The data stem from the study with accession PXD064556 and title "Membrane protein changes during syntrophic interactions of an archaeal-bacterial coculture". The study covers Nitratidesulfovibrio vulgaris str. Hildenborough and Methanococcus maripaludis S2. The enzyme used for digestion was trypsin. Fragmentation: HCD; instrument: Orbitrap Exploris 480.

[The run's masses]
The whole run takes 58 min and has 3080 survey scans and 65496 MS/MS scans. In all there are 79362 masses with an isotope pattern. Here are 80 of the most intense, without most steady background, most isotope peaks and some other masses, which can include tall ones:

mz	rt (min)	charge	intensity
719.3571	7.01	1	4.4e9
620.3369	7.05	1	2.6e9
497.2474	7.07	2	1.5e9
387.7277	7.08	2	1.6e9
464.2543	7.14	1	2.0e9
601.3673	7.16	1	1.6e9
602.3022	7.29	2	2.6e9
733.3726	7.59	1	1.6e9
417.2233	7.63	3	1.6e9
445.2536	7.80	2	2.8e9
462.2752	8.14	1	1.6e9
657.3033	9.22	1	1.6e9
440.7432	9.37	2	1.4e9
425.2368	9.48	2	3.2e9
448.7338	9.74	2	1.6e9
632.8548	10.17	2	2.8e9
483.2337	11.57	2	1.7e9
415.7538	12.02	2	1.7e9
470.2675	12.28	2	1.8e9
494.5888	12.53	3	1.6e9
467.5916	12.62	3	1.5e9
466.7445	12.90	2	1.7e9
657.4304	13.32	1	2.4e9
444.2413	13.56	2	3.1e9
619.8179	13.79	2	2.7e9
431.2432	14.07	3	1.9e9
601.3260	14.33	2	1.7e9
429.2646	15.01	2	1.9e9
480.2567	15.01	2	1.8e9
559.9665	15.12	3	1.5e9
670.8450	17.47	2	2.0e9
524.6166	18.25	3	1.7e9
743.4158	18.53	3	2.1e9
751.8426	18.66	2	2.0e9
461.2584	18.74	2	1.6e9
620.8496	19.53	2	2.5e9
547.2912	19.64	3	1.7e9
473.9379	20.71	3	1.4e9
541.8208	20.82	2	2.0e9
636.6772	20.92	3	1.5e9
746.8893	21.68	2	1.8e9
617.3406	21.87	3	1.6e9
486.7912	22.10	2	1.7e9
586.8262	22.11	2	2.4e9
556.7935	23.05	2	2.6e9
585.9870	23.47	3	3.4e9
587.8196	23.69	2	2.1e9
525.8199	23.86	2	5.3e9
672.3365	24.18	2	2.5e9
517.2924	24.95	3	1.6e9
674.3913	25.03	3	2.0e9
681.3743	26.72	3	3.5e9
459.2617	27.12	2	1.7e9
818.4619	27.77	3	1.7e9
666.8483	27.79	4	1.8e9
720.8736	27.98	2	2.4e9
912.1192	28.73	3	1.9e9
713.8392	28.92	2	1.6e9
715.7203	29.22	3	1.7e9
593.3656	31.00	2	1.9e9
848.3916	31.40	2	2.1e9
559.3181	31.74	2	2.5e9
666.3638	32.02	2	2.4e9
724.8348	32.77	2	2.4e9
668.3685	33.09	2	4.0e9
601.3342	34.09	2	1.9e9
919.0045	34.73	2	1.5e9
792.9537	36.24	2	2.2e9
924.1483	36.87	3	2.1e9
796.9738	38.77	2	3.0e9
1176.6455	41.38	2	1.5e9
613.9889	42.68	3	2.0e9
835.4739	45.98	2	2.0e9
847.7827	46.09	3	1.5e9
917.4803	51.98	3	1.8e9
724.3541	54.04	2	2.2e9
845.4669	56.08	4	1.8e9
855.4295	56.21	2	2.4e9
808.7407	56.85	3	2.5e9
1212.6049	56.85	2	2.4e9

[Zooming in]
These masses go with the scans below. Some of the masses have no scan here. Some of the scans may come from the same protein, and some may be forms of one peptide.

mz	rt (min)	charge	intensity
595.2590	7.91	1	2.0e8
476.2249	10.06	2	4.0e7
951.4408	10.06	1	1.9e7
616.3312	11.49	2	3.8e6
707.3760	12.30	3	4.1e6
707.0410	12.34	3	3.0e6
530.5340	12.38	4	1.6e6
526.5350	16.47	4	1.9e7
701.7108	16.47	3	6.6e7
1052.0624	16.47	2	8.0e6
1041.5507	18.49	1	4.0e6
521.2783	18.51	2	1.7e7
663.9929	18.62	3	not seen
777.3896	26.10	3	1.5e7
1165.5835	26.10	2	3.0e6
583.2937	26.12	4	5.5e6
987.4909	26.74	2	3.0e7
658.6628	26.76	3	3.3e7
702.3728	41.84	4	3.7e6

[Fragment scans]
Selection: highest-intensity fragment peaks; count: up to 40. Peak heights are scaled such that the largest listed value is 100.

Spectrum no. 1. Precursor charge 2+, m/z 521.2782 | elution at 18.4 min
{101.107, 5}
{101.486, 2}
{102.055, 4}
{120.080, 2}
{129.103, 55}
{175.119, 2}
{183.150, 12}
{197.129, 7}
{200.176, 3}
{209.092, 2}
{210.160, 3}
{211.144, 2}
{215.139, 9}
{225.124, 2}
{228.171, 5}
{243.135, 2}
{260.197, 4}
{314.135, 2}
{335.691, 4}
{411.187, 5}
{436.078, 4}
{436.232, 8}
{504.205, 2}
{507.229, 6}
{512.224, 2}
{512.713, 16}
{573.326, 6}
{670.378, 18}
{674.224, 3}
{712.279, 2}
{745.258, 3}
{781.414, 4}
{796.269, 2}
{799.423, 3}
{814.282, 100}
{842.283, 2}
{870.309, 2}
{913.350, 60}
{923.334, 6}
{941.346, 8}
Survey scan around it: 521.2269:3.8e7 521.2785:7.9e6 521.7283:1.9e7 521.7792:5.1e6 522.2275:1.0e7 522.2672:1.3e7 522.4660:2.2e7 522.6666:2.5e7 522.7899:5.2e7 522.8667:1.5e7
Match: EIEPPTDIK
Assignment confidence: fairly confident, 90%
Also possible: none
From: Band 7 protein:Stomatin (MMP1036, Q6LYF5)
Identified fragments: [(129.103, "y1-H2O"), (670.378, "y6"), (215.139, "a2"), (573.326, "y5"), (101.107, "Imm-K"), (260.197, "y2"), (335.691, "y6(2+)"), (102.055, "a1"), (781.414, "y7-H2O"), (799.423, "y7"), (225.124, "b2-H2O"), (243.135, "b2")]

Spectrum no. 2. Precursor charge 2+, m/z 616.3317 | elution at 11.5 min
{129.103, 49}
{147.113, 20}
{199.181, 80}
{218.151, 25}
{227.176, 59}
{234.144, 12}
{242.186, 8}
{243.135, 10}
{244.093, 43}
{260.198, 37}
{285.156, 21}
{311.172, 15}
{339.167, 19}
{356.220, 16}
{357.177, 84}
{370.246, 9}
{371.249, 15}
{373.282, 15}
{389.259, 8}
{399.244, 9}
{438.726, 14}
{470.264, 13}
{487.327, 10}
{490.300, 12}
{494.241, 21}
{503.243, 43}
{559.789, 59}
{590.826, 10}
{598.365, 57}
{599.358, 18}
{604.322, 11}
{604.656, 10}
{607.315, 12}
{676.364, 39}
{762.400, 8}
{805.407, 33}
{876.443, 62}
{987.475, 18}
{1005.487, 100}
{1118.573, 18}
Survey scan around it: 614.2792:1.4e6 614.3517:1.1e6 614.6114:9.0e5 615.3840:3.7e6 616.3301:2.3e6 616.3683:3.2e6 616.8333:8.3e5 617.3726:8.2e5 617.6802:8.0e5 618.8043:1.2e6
Match: ILEAEGEKQSK
Assignment confidence: confident, 99%
Also possible: none
From: Band 7 protein:Stomatin (MMP1036, Q6LYF5)
Identified fragments: [(1005.487, "y9"), (199.181, "a2"), (876.443, "y8"), (559.789, "y10(2+)"), (227.176, "b2"), (129.103, "y1-H2O"), (503.243, "y9(2+)"), (676.364, "y6"), (805.407, "y7"), (494.241, "y9-H2O(2+)"), (147.113, "y1"), (1118.573, "y10"), (987.475, "y9-H2O"), (356.220, "b3"), (438.726, "y8(2+)"), (490.300, "y4"), (234.144, "y2"), (243.135, "internal LE")]

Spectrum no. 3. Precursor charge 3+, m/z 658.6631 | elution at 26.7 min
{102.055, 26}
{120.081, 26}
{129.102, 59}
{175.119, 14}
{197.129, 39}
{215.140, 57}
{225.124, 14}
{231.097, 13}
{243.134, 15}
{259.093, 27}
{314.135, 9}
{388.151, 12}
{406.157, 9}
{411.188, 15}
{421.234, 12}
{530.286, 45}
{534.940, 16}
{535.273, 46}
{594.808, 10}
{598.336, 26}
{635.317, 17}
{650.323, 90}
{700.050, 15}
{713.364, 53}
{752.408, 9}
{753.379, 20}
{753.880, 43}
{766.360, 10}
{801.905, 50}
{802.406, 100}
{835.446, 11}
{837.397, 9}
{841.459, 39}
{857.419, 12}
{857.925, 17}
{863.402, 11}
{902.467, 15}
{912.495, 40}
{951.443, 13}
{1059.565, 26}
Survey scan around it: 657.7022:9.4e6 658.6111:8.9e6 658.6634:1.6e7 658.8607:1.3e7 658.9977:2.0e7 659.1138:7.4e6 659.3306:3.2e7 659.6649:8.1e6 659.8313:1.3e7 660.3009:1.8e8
Match: EIEPPTDIKNAMTQQMK
Assignment confidence: fairly confident, 90%
Also possible: none
From: Band 7 protein:Stomatin (MMP1036, Q6LYF5)
Identified fragments: [(129.102, "y1-H2O"), (215.140, "a2"), (801.905, "y14(2+)"), (102.055, "a1"), (753.379, "y13(2+)"), (857.925, "y15-H2O(2+)+i"), (635.317, "y5"), (534.940, "y14(3+)"), (411.188, "internal PPTD"), (243.134, "b2"), (225.124, "b2-H2O"), (951.443, "y8"), (857.419, "y15-H2O(2+)"), (766.360, "y6"), (314.135, "internal PTD"), (837.397, "y7")]

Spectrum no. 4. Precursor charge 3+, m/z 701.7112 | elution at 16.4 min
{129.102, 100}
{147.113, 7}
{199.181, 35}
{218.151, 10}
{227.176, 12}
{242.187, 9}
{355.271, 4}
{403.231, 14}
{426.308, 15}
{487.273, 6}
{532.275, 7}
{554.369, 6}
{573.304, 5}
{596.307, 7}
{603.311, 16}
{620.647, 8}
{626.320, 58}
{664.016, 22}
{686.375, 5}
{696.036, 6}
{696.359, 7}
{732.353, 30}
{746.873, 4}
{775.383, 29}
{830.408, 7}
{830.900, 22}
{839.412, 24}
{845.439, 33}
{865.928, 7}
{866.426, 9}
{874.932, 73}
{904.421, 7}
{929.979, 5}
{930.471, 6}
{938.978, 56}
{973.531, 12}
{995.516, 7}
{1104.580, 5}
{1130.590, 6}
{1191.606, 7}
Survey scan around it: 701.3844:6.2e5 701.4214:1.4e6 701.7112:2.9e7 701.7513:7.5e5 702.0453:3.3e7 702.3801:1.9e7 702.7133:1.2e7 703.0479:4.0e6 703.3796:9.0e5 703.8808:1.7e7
Match: ILKAQGTAESMKIEAEGQAK
Assignment confidence: confident, 99%
Also possible: none
From: Band 7 protein:Stomatin (MMP1036, Q6LYF5)
Identified fragments: [(129.102, "y1-H2O"), (874.932, "y17(2+)"), (626.320, "y18(3+)"), (938.978, "y18(2+)"), (199.181, "a2"), (845.439, "y8"), (732.353, "y7"), (775.383, "y15(2+)"), (839.412, "y16(2+)"), (664.016, "y19(3+)"), (830.900, "y16-NH3(2+)"), (603.311, "y6"), (426.308, "b4"), (403.231, "y4"), (227.176, "b2"), (973.531, "y9"), (218.151, "y2"), (242.187, "internal LK"), (866.426, "y17-H2O(2+)+i"), (147.113, "y1"), (1191.606, "y11"), (596.307, "y11(2+)"), (830.408, "y16-H2O(2+)"), (995.516, "y19(2+)"), (865.928, "y17-H2O(2+)"), (532.275, "y5"), (930.471, "y18-NH3(2+)"), (1130.590, "b11"), (487.273, "y9(2+)"), (696.036, "parent-NH3(3+)"), (554.369, "b5"), (929.979, "y18-H2O(2+)"), (1104.580, "y10"), (746.873, "y14(2+)"), (355.271, "b3")]

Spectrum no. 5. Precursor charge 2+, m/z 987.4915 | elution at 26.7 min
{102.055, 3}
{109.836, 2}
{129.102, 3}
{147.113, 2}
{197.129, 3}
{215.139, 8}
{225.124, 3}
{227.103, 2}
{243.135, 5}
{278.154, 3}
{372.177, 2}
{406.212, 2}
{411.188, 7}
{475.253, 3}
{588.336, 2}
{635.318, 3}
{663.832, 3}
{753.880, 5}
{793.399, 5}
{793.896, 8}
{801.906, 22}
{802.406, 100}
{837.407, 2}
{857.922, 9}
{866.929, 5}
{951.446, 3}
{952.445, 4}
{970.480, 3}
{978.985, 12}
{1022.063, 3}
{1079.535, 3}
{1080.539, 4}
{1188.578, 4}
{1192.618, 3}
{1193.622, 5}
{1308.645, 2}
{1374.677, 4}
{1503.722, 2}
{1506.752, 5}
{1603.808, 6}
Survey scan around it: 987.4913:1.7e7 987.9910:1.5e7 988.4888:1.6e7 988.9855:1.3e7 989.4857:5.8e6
Same neutral mass as scan 3, in a different charge state and at about the same time. Recurring here: that scan's b2, y5, y8 and y14(2+).
Match: EIEPPTDIKNAMTQQMK
Assignment confidence: confident, 99%
Also possible: none
From: Band 7 protein:Stomatin (MMP1036, Q6LYF5)
Identified fragments: [(801.906, "y14(2+)"), (215.139, "a2"), (411.188, "internal PPTD"), (243.135, "b2"), (278.154, "y2"), (1079.535, "y9"), (951.446, "y8"), (129.102, "y1-H2O"), (225.124, "b2-H2O"), (635.318, "y5"), (102.055, "a1"), (1192.618, "y10"), (406.212, "y3"), (147.113, "y1"), (372.177, "b3")]
Probably mixed in: SSGGLAESVNDEEIIEAQK, 2+, precursor 988.48. Ions: y4 475.253, y5 588.336, y10 1188.578, y12 1374.677, y13 1503.722

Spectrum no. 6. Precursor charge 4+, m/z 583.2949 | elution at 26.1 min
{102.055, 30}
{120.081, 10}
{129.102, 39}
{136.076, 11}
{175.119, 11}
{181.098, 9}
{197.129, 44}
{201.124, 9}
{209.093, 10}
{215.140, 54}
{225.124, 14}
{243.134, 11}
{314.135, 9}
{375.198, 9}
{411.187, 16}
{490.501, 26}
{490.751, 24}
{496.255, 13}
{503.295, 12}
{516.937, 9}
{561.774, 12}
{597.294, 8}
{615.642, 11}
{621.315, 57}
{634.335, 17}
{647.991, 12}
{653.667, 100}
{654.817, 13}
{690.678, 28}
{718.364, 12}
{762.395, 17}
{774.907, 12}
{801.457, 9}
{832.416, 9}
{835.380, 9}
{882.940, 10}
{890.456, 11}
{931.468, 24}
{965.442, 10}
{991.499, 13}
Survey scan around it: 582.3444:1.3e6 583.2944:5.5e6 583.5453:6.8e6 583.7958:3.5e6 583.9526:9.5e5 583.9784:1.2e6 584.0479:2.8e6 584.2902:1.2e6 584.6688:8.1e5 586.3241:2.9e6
Relative to scan 5, the neutral mass is about 356.18 Da heavier. Shared peaks include scan 5's b2. Moved by the same mass: scan 5's y1 to 503.295 (y4 here), y2 to 634.335 (y5 here), y3 to 762.395 (y6 here), y5 to 991.499 (y8 here).
Match: EIEPPTDIKNAMTQQMKAER
Assignment confidence: confident, 99%
Also possible: none
From: Band 7 protein:Stomatin (MMP1036, Q6LYF5)
Identified fragments: [(653.667, "y17(3+)"), (621.315, "y16(3+)"), (215.140, "a2"), (102.055, "a1"), (490.501, "y17(4+)"), (490.751, "y17(4+)+i"), (931.468, "y16(2+)"), (634.335, "y5"), (762.395, "y6"), (411.187, "internal PPTD"), (225.124, "b2-H2O"), (991.499, "y8"), (496.255, "y8(2+)"), (718.364, "y12(2+)"), (774.907, "y13(2+)"), (561.774, "y9(2+)"), (503.295, "y4"), (243.134, "b2"), (890.456, "y7"), (175.119, "y1"), (882.940, "y15(2+)"), (314.135, "internal PTD"), (832.416, "y14(2+)"), (516.937, "y13(3+)"), (375.198, "y3"), (597.294, "y10(2+)")]

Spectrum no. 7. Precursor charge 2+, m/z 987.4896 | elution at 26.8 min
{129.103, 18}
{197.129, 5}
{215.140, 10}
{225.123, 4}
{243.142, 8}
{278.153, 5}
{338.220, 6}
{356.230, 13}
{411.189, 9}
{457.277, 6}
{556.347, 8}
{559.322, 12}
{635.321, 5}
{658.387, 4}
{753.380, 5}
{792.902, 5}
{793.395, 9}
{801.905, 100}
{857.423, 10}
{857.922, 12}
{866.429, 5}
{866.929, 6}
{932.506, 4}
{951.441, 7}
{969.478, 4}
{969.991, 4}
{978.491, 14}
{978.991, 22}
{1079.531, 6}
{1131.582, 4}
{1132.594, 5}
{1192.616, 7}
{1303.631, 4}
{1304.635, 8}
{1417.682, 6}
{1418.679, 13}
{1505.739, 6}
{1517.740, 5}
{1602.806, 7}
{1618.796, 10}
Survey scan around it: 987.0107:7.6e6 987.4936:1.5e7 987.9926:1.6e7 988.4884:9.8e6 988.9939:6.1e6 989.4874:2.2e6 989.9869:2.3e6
Same neutral mass as scan 3, at another charge and at about the same time. Recurring here: that scan's y5, y8, y13(2+) and y14(2+).
Match: EIEPPTDIKNAMTQQMK
Assignment confidence: confident, 99%
Also possible: none
From: Band 7 protein:Stomatin (MMP1036, Q6LYF5)
Identified fragments: [(801.905, "y14(2+)"), (978.991, "parent-NH3(2+)"), (129.103, "y1-H2O"), (978.491, "parent-H2O(2+)"), (857.922, "y15-NH3(2+)"), (215.140, "a2"), (857.423, "y15-H2O(2+)"), (411.189, "internal PPTD"), (793.395, "y14-NH3(2+)"), (1192.616, "y10"), (1602.806, "y14"), (951.441, "y8"), (866.929, "y15(2+)+i"), (1079.531, "y9"), (1505.739, "y13"), (278.153, "y2"), (753.380, "y13(2+)"), (635.321, "y5"), (866.429, "y15(2+)"), (792.902, "y14-H2O(2+)"), (225.123, "b2-H2O")]
Probably mixed in: GGKITVNGDAESWVGQNLK, 2+, precursor 987.01. Ions: b4 356.230, b5 457.277, b6 556.347, y5 559.322, y6 658.387, y10 1131.582, y12 1303.631, y13 1417.682

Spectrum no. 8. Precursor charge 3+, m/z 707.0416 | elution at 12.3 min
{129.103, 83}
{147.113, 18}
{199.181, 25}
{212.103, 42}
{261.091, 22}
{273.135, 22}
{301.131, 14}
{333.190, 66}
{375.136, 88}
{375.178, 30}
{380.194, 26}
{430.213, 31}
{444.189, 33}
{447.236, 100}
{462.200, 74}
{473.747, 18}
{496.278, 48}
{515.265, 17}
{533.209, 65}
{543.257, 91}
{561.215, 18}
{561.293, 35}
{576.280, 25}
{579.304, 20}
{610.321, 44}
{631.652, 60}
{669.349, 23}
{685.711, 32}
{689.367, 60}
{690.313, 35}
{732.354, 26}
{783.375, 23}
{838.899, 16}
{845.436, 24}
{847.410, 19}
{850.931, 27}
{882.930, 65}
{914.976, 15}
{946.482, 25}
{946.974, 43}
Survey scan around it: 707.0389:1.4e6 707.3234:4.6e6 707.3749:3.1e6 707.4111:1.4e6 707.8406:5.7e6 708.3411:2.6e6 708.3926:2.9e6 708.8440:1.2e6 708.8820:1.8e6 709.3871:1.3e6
Against scan 4, the neutral mass is about 15.99 Da heavier. Recurring here: that scan's y1, y7 and y8. Moved by the same mass, divided by the ion's charge: scan 4's y15(2+) to 783.375, y16(2+) to 847.410, y17(2+) to 882.930, y18(2+) to 946.974, y18(3+) to 631.652.
Match: ILKAQGTAESM[Oxidation]KIEAEGQAK
Assignment confidence: fairly confident, 90%
Also possible: none
From: Band 7 protein:Stomatin (MMP1036, Q6LYF5)
Identified fragments: [(129.103, "y1-H2O"), (882.930, "y17(2+)"), (631.652, "y18(3+)"), (946.974, "y18(2+)"), (685.711, "parent-CH4SO(3+)"), (850.931, "y17-CH4SO(2+)"), (732.354, "y7"), (199.181, "a2"), (845.436, "y8"), (783.375, "y15(2+)"), (669.349, "y19(3+)"), (847.410, "y16(2+)"), (147.113, "y1"), (838.899, "y16-NH3(2+)"), (914.976, "y18-CH4SO(2+)")]

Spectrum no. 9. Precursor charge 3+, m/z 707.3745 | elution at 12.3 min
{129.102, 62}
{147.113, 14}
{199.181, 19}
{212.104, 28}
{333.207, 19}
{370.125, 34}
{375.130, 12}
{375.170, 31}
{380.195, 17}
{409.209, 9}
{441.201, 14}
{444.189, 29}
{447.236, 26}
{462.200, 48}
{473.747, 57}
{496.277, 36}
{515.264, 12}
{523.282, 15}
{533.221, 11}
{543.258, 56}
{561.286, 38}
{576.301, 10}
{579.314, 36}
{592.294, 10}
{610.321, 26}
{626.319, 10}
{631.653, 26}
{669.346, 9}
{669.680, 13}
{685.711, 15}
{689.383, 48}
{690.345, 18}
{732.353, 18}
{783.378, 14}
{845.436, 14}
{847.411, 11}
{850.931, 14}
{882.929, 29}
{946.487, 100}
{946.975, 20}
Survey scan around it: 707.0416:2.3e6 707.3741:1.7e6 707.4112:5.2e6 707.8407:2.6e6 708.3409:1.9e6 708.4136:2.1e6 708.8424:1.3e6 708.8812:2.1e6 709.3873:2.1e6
Match: ILKAQGTAESM[Oxidation]KIEAEGQAK via the M+1 peak
Assignment confidence: fairly confident, 90%
Also possible: none
From: Band 7 protein:Stomatin (MMP1036, Q6LYF5)
Identified fragments: [(129.102, "y1-H2O"), (882.929, "y17(2+)"), (631.653, "y18(3+)"), (946.975, "y18(2+)"), (199.181, "a2"), (732.353, "y7"), (685.711, "parent-CH4SO(3+)"), (147.113, "y1"), (845.436, "y8"), (850.931, "y17-CH4SO(2+)"), (783.378, "y15(2+)"), (669.680, "y19(3+)+i"), (847.411, "y16(2+)"), (669.346, "y19(3+)")]

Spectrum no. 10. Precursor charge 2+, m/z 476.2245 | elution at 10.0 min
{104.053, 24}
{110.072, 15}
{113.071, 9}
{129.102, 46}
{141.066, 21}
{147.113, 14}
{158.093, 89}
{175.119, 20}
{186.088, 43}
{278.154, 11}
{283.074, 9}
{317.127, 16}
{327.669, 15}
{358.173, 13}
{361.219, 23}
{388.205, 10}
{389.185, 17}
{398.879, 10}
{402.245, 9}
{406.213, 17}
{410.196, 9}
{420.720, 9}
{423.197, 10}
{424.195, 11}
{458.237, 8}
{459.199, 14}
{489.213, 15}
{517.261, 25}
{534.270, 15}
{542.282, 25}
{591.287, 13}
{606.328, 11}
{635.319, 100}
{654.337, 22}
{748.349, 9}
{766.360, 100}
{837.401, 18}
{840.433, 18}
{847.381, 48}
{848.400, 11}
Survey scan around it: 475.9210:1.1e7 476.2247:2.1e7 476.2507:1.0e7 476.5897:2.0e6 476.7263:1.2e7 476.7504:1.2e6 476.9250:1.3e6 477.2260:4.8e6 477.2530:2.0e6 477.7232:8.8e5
Compared with scan 3, the neutral mass is about 1022.53 Da lighter. Shared peaks include that scan's y5, y6 and y7.
Match: NAMTQQMK
Assignment confidence: confident, 99%
Also possible: none
From: Band 7 protein:Stomatin (MMP1036, Q6LYF5)
Identified fragments: [(635.319, "y5"), (766.360, "y6"), (158.093, "a2"), (129.102, "y1-H2O"), (186.088, "b2"), (104.053, "Imm-M"), (837.401, "y7"), (389.185, "y3-NH3"), (406.213, "y3"), (317.127, "b3"), (534.270, "y4"), (489.213, "internal MTQQ"), (147.113, "y1"), (358.173, "internal TQQ"), (278.154, "y2"), (388.205, "y3-H2O"), (748.349, "y6-H2O"), (410.196, "y7-H2O(2+)")]

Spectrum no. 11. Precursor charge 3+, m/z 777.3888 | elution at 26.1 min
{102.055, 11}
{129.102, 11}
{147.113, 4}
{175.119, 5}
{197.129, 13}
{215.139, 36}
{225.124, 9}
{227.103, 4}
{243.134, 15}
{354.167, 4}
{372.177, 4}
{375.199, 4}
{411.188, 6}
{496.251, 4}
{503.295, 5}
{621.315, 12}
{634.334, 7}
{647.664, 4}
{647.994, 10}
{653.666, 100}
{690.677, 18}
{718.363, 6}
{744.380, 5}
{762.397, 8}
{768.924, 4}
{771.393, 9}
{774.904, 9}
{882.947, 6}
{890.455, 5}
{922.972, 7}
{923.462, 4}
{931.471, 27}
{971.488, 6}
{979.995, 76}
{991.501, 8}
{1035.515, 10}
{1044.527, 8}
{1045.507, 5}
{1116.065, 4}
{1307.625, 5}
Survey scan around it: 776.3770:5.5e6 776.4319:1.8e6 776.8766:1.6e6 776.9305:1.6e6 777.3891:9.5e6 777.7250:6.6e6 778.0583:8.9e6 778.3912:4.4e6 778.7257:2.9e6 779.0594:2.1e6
The same neutral mass as scan 6, at another charge and at about the same time. Recurring here: scan 6's y7, y8, y8(2+), y12(2+), y13(2+), y15(2+), y16(2+) and y17(3+).
Match: EIEPPTDIKNAMTQQMKAER
Assignment confidence: confident, 99%
Also possible: none
From: Band 7 protein:Stomatin (MMP1036, Q6LYF5)
Identified fragments: [(653.666, "y17(3+)"), (979.995, "y17(2+)"), (215.139, "a2"), (931.471, "y16(2+)"), (243.134, "b2"), (102.055, "a1"), (1035.515, "y18-H2O(2+)"), (774.904, "y13(2+)"), (225.124, "b2-H2O"), (771.393, "parent-H2O(3+)"), (991.501, "y8"), (762.397, "y6"), (634.334, "y5"), (411.188, "internal PPTD"), (971.488, "y17-NH3(2+)"), (718.363, "y12(2+)"), (882.947, "y15(2+)"), (890.455, "y7"), (744.380, "y6-H2O"), (175.119, "y1"), (1307.625, "y11"), (503.295, "y4"), (375.199, "y3"), (496.251, "y8(2+)"), (372.177, "b3"), (354.167, "b3-H2O"), (227.103, "internal EP")]

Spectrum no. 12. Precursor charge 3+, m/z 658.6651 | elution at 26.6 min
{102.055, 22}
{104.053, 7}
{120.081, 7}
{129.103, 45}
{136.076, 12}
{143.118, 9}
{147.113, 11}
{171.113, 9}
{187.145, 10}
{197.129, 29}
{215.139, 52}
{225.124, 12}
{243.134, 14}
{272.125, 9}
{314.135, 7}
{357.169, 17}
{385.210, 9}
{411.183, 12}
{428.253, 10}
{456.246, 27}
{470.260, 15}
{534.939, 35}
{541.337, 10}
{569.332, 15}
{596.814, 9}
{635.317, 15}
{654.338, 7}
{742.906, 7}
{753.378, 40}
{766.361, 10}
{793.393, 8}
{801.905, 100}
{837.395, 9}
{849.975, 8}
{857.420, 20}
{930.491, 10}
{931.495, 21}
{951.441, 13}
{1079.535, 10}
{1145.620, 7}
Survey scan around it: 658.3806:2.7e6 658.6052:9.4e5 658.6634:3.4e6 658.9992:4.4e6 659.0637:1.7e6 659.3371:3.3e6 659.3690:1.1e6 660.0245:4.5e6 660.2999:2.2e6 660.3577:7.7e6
The same neutral mass as scan 5, at another charge and at about the same time. Shared peaks include scan 5's b2, y1, y5, y8, y9 and y14(2+).
Match: EIEPPTDIKNAMTQQMK
Assignment confidence: confident, 99%
Also possible: none
From: Band 7 protein:Stomatin (MMP1036, Q6LYF5)
Identified fragments: [(801.905, "y14(2+)"), (215.139, "a2"), (129.103, "y1-H2O"), (753.378, "y13(2+)"), (534.939, "y14(3+)"), (102.055, "a1"), (857.420, "y15-H2O(2+)"), (635.317, "y5"), (243.134, "b2"), (951.441, "y8"), (225.124, "b2-H2O"), (147.113, "y1"), (766.361, "y6"), (1079.535, "y9"), (837.395, "y7"), (596.814, "y10(2+)"), (793.393, "y14-NH3(2+)"), (104.053, "Imm-M"), (314.135, "internal PTD")]

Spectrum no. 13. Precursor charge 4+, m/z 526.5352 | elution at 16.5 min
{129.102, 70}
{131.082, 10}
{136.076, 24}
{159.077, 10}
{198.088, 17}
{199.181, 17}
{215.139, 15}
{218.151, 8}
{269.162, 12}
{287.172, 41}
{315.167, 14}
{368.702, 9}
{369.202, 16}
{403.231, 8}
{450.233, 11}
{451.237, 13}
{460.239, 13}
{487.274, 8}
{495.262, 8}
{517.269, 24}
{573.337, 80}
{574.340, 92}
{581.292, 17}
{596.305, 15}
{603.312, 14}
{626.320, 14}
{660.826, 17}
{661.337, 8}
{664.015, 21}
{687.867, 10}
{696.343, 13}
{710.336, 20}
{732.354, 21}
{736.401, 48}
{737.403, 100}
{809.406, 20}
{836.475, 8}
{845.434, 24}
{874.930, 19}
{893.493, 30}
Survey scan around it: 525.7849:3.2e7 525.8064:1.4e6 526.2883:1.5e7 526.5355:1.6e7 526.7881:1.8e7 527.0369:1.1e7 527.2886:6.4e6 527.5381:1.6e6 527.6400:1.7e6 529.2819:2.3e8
Same neutral mass as scan 4, in a different charge state and at about the same time. The peaks in common include that scan's y6, y7, y8, y9(2+), y11(2+), y17(2+), y18(3+) and y19(3+).
Match: ILKAQGTAESMKIEAEGQAK
Assignment confidence: confident, 99%
Also possible: none
From: Band 7 protein:Stomatin (MMP1036, Q6LYF5)
Identified fragments: [(129.102, "y1-H2O"), (845.434, "y8"), (664.015, "y19(3+)"), (732.354, "y7"), (874.930, "y17(2+)"), (660.826, "y12(2+)"), (199.181, "a2"), (596.305, "y11(2+)"), (603.312, "y6"), (626.320, "y18(3+)"), (696.343, "y13(2+)"), (403.231, "y4"), (218.151, "y2"), (487.274, "y9(2+)")]

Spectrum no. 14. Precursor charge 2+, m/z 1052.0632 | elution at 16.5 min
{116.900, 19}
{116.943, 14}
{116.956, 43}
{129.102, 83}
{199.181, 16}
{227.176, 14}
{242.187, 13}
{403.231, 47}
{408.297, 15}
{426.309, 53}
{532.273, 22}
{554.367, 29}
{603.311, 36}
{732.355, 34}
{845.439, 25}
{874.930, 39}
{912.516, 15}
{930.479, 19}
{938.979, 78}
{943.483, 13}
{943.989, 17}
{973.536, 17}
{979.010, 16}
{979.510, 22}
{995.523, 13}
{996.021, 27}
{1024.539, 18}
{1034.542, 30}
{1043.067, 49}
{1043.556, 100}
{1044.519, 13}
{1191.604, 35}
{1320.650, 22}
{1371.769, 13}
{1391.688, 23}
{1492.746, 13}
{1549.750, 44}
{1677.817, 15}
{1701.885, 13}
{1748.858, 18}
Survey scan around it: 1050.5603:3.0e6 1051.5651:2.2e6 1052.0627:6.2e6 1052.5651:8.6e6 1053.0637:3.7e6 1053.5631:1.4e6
Same neutral mass as scan 4, in a different charge state and at about the same time. Shared peaks include that scan's y6, y7, y8, y9, y11, y17(2+), y18(2+) and y19(2+).
Match: ILKAQGTAESMKIEAEGQAK
Assignment confidence: confident, 99%
Also possible: none
From: Band 7 protein:Stomatin (MMP1036, Q6LYF5)
Identified fragments: [(1043.556, "parent-NH3(2+)"), (129.102, "y1-H2O"), (938.979, "y18(2+)"), (426.309, "b4"), (403.231, "y4"), (1549.750, "y15"), (874.930, "y17(2+)"), (603.311, "y6"), (1191.604, "y11"), (732.355, "y7"), (554.367, "b5"), (996.021, "y19(2+)+i"), (845.439, "y8"), (1391.688, "y13"), (979.510, "b19(2+)+i"), (532.273, "y5"), (1320.650, "y12"), (1748.858, "y17"), (973.536, "y9"), (943.989, "b18(2+)+i"), (979.010, "b19(2+)"), (199.181, "a2"), (912.516, "b9"), (1677.817, "y16"), (408.297, "b4-H2O"), (227.176, "b2"), (242.187, "internal LK"), (1371.769, "b13"), (995.523, "y19(2+)"), (943.483, "b18(2+)"), (1492.746, "y14")]

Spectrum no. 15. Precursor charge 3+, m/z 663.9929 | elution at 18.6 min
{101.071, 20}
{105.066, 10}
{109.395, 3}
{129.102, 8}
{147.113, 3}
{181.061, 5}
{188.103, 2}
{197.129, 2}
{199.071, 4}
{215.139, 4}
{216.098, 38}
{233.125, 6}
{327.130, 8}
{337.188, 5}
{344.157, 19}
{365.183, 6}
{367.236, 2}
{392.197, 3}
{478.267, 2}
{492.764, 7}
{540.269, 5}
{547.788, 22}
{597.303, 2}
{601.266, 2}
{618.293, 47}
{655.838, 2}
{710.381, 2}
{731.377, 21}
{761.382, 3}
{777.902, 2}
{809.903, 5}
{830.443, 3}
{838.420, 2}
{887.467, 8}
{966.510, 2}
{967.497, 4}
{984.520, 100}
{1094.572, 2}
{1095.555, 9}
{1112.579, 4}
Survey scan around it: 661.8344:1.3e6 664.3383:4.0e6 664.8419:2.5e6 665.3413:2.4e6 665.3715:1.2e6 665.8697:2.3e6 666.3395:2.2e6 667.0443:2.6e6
Match: EIEPPTDIKNAM[Oxidation]TQQMK
Assignment confidence: doubtful, 35%
Also possible: EIEPPTDIKNAMTQQM[Oxidation]K (doubtful, 20%)
From: Band 7 protein:Stomatin (MMP1036, Q6LYF5), if the peptide is right
Identified fragments (top candidate): [(618.293, "y5-NH3"), (101.071, "Imm-Q"), (129.102, "y1-H2O"), (809.903, "y14(2+)"), (540.269, "y14(3+)"), (215.139, "a2"), (761.382, "y13(2+)"), (147.113, "y1"), (777.902, "y14-CH4SO(2+)")]
Probably mixed in: SQQPGVLPENMK, 2+, precursor 664.34. Ions: b2 216.098, b3 344.157, y3 392.197, b6 597.303, b7 710.381, y6 731.377, y7 830.443, y8 887.467, y9 984.520, y10 1112.579

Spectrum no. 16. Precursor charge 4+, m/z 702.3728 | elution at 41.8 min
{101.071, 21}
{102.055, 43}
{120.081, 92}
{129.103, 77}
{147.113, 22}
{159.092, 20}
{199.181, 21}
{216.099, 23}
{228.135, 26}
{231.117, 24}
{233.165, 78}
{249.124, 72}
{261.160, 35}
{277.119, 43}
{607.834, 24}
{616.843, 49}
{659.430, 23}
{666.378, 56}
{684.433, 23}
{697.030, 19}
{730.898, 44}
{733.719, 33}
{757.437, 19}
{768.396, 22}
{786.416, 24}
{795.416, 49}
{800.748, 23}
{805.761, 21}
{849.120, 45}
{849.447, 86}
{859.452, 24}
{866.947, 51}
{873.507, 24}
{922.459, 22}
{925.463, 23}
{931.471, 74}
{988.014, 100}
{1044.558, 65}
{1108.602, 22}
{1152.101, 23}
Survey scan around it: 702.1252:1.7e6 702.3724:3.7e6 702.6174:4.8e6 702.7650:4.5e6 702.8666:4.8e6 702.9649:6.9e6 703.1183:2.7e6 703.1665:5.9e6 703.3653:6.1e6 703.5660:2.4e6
Match: EFINSQLLETLDRDTDAWGVKVEK
Assignment confidence: fairly confident, 90%
Also possible: none
From: Band 7 protein:Stomatin (MMP1036, Q6LYF5)
Identified fragments: [(988.014, "y17(2+)"), (120.081, "Imm-F"), (233.165, "internal FI-CO"), (129.103, "y1-H2O"), (931.471, "y16(2+)"), (249.124, "a2"), (1044.558, "y18(2+)"), (866.947, "y15(2+)"), (277.119, "b2"), (102.055, "a1"), (261.160, "internal FI"), (228.135, "internal IN"), (216.099, "internal SQ"), (1152.101, "y20(2+)"), (922.459, "y16-H2O(2+)"), (768.396, "y20(3+)"), (147.113, "y1"), (101.071, "Imm-Q"), (159.092, "Imm-W")]

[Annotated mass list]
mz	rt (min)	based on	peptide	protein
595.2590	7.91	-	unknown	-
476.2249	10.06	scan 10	NAMTQQMK	Band 7 protein:Stomatin (Q6LYF5)
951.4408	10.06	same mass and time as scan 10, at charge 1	NAMTQQMK	Band 7 protein:Stomatin (Q6LYF5)
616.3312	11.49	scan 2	ILEAEGEKQSK	Band 7 protein:Stomatin (Q6LYF5)
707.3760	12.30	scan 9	ILKAQGTAESM[Oxidation]KIEAEGQAK via the M+1 peak	Band 7 protein:Stomatin (Q6LYF5)
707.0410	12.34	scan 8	ILKAQGTAESM[Oxidation]KIEAEGQAK	Band 7 protein:Stomatin (Q6LYF5)
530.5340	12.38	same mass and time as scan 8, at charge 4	ILKAQGTAESM[Oxidation]KIEAEGQAK	Band 7 protein:Stomatin (Q6LYF5)
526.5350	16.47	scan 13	ILKAQGTAESMKIEAEGQAK	Band 7 protein:Stomatin (Q6LYF5)
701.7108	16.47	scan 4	ILKAQGTAESMKIEAEGQAK	Band 7 protein:Stomatin (Q6LYF5)
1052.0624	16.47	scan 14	ILKAQGTAESMKIEAEGQAK	Band 7 protein:Stomatin (Q6LYF5)
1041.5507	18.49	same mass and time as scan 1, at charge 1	EIEPPTDIK	Band 7 protein:Stomatin (Q6LYF5)
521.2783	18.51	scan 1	EIEPPTDIK	Band 7 protein:Stomatin (Q6LYF5)
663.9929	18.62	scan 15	EIEPPTDIKNAM[Oxidation]TQQMK (only a guess)	Band 7 protein:Stomatin (Q6LYF5), if the peptide is right
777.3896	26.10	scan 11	EIEPPTDIKNAMTQQMKAER	Band 7 protein:Stomatin (Q6LYF5)
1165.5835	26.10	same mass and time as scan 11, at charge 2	EIEPPTDIKNAMTQQMKAER	Band 7 protein:Stomatin (Q6LYF5)
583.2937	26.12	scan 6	EIEPPTDIKNAMTQQMKAER	Band 7 protein:Stomatin (Q6LYF5)
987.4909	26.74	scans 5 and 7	EIEPPTDIKNAMTQQMK	Band 7 protein:Stomatin (Q6LYF5)
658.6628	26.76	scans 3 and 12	EIEPPTDIKNAMTQQMK	Band 7 protein:Stomatin (Q6LYF5)
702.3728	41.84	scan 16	EFINSQLLETLDRDTDAWGVKVEK	Band 7 protein:Stomatin (Q6LYF5)

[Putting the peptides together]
- Scans 1, 2, 3, 4, 5, 6, 7, 8, 9, 10, 11, 12, 13, 14 and 16: 7 peptides of Band 7 protein:Stomatin (MMP1036, Q6LYF5). These scans cover residues 133-156, 161-180 and 186-216 of its 268 residues. Scan 15 may belong here too.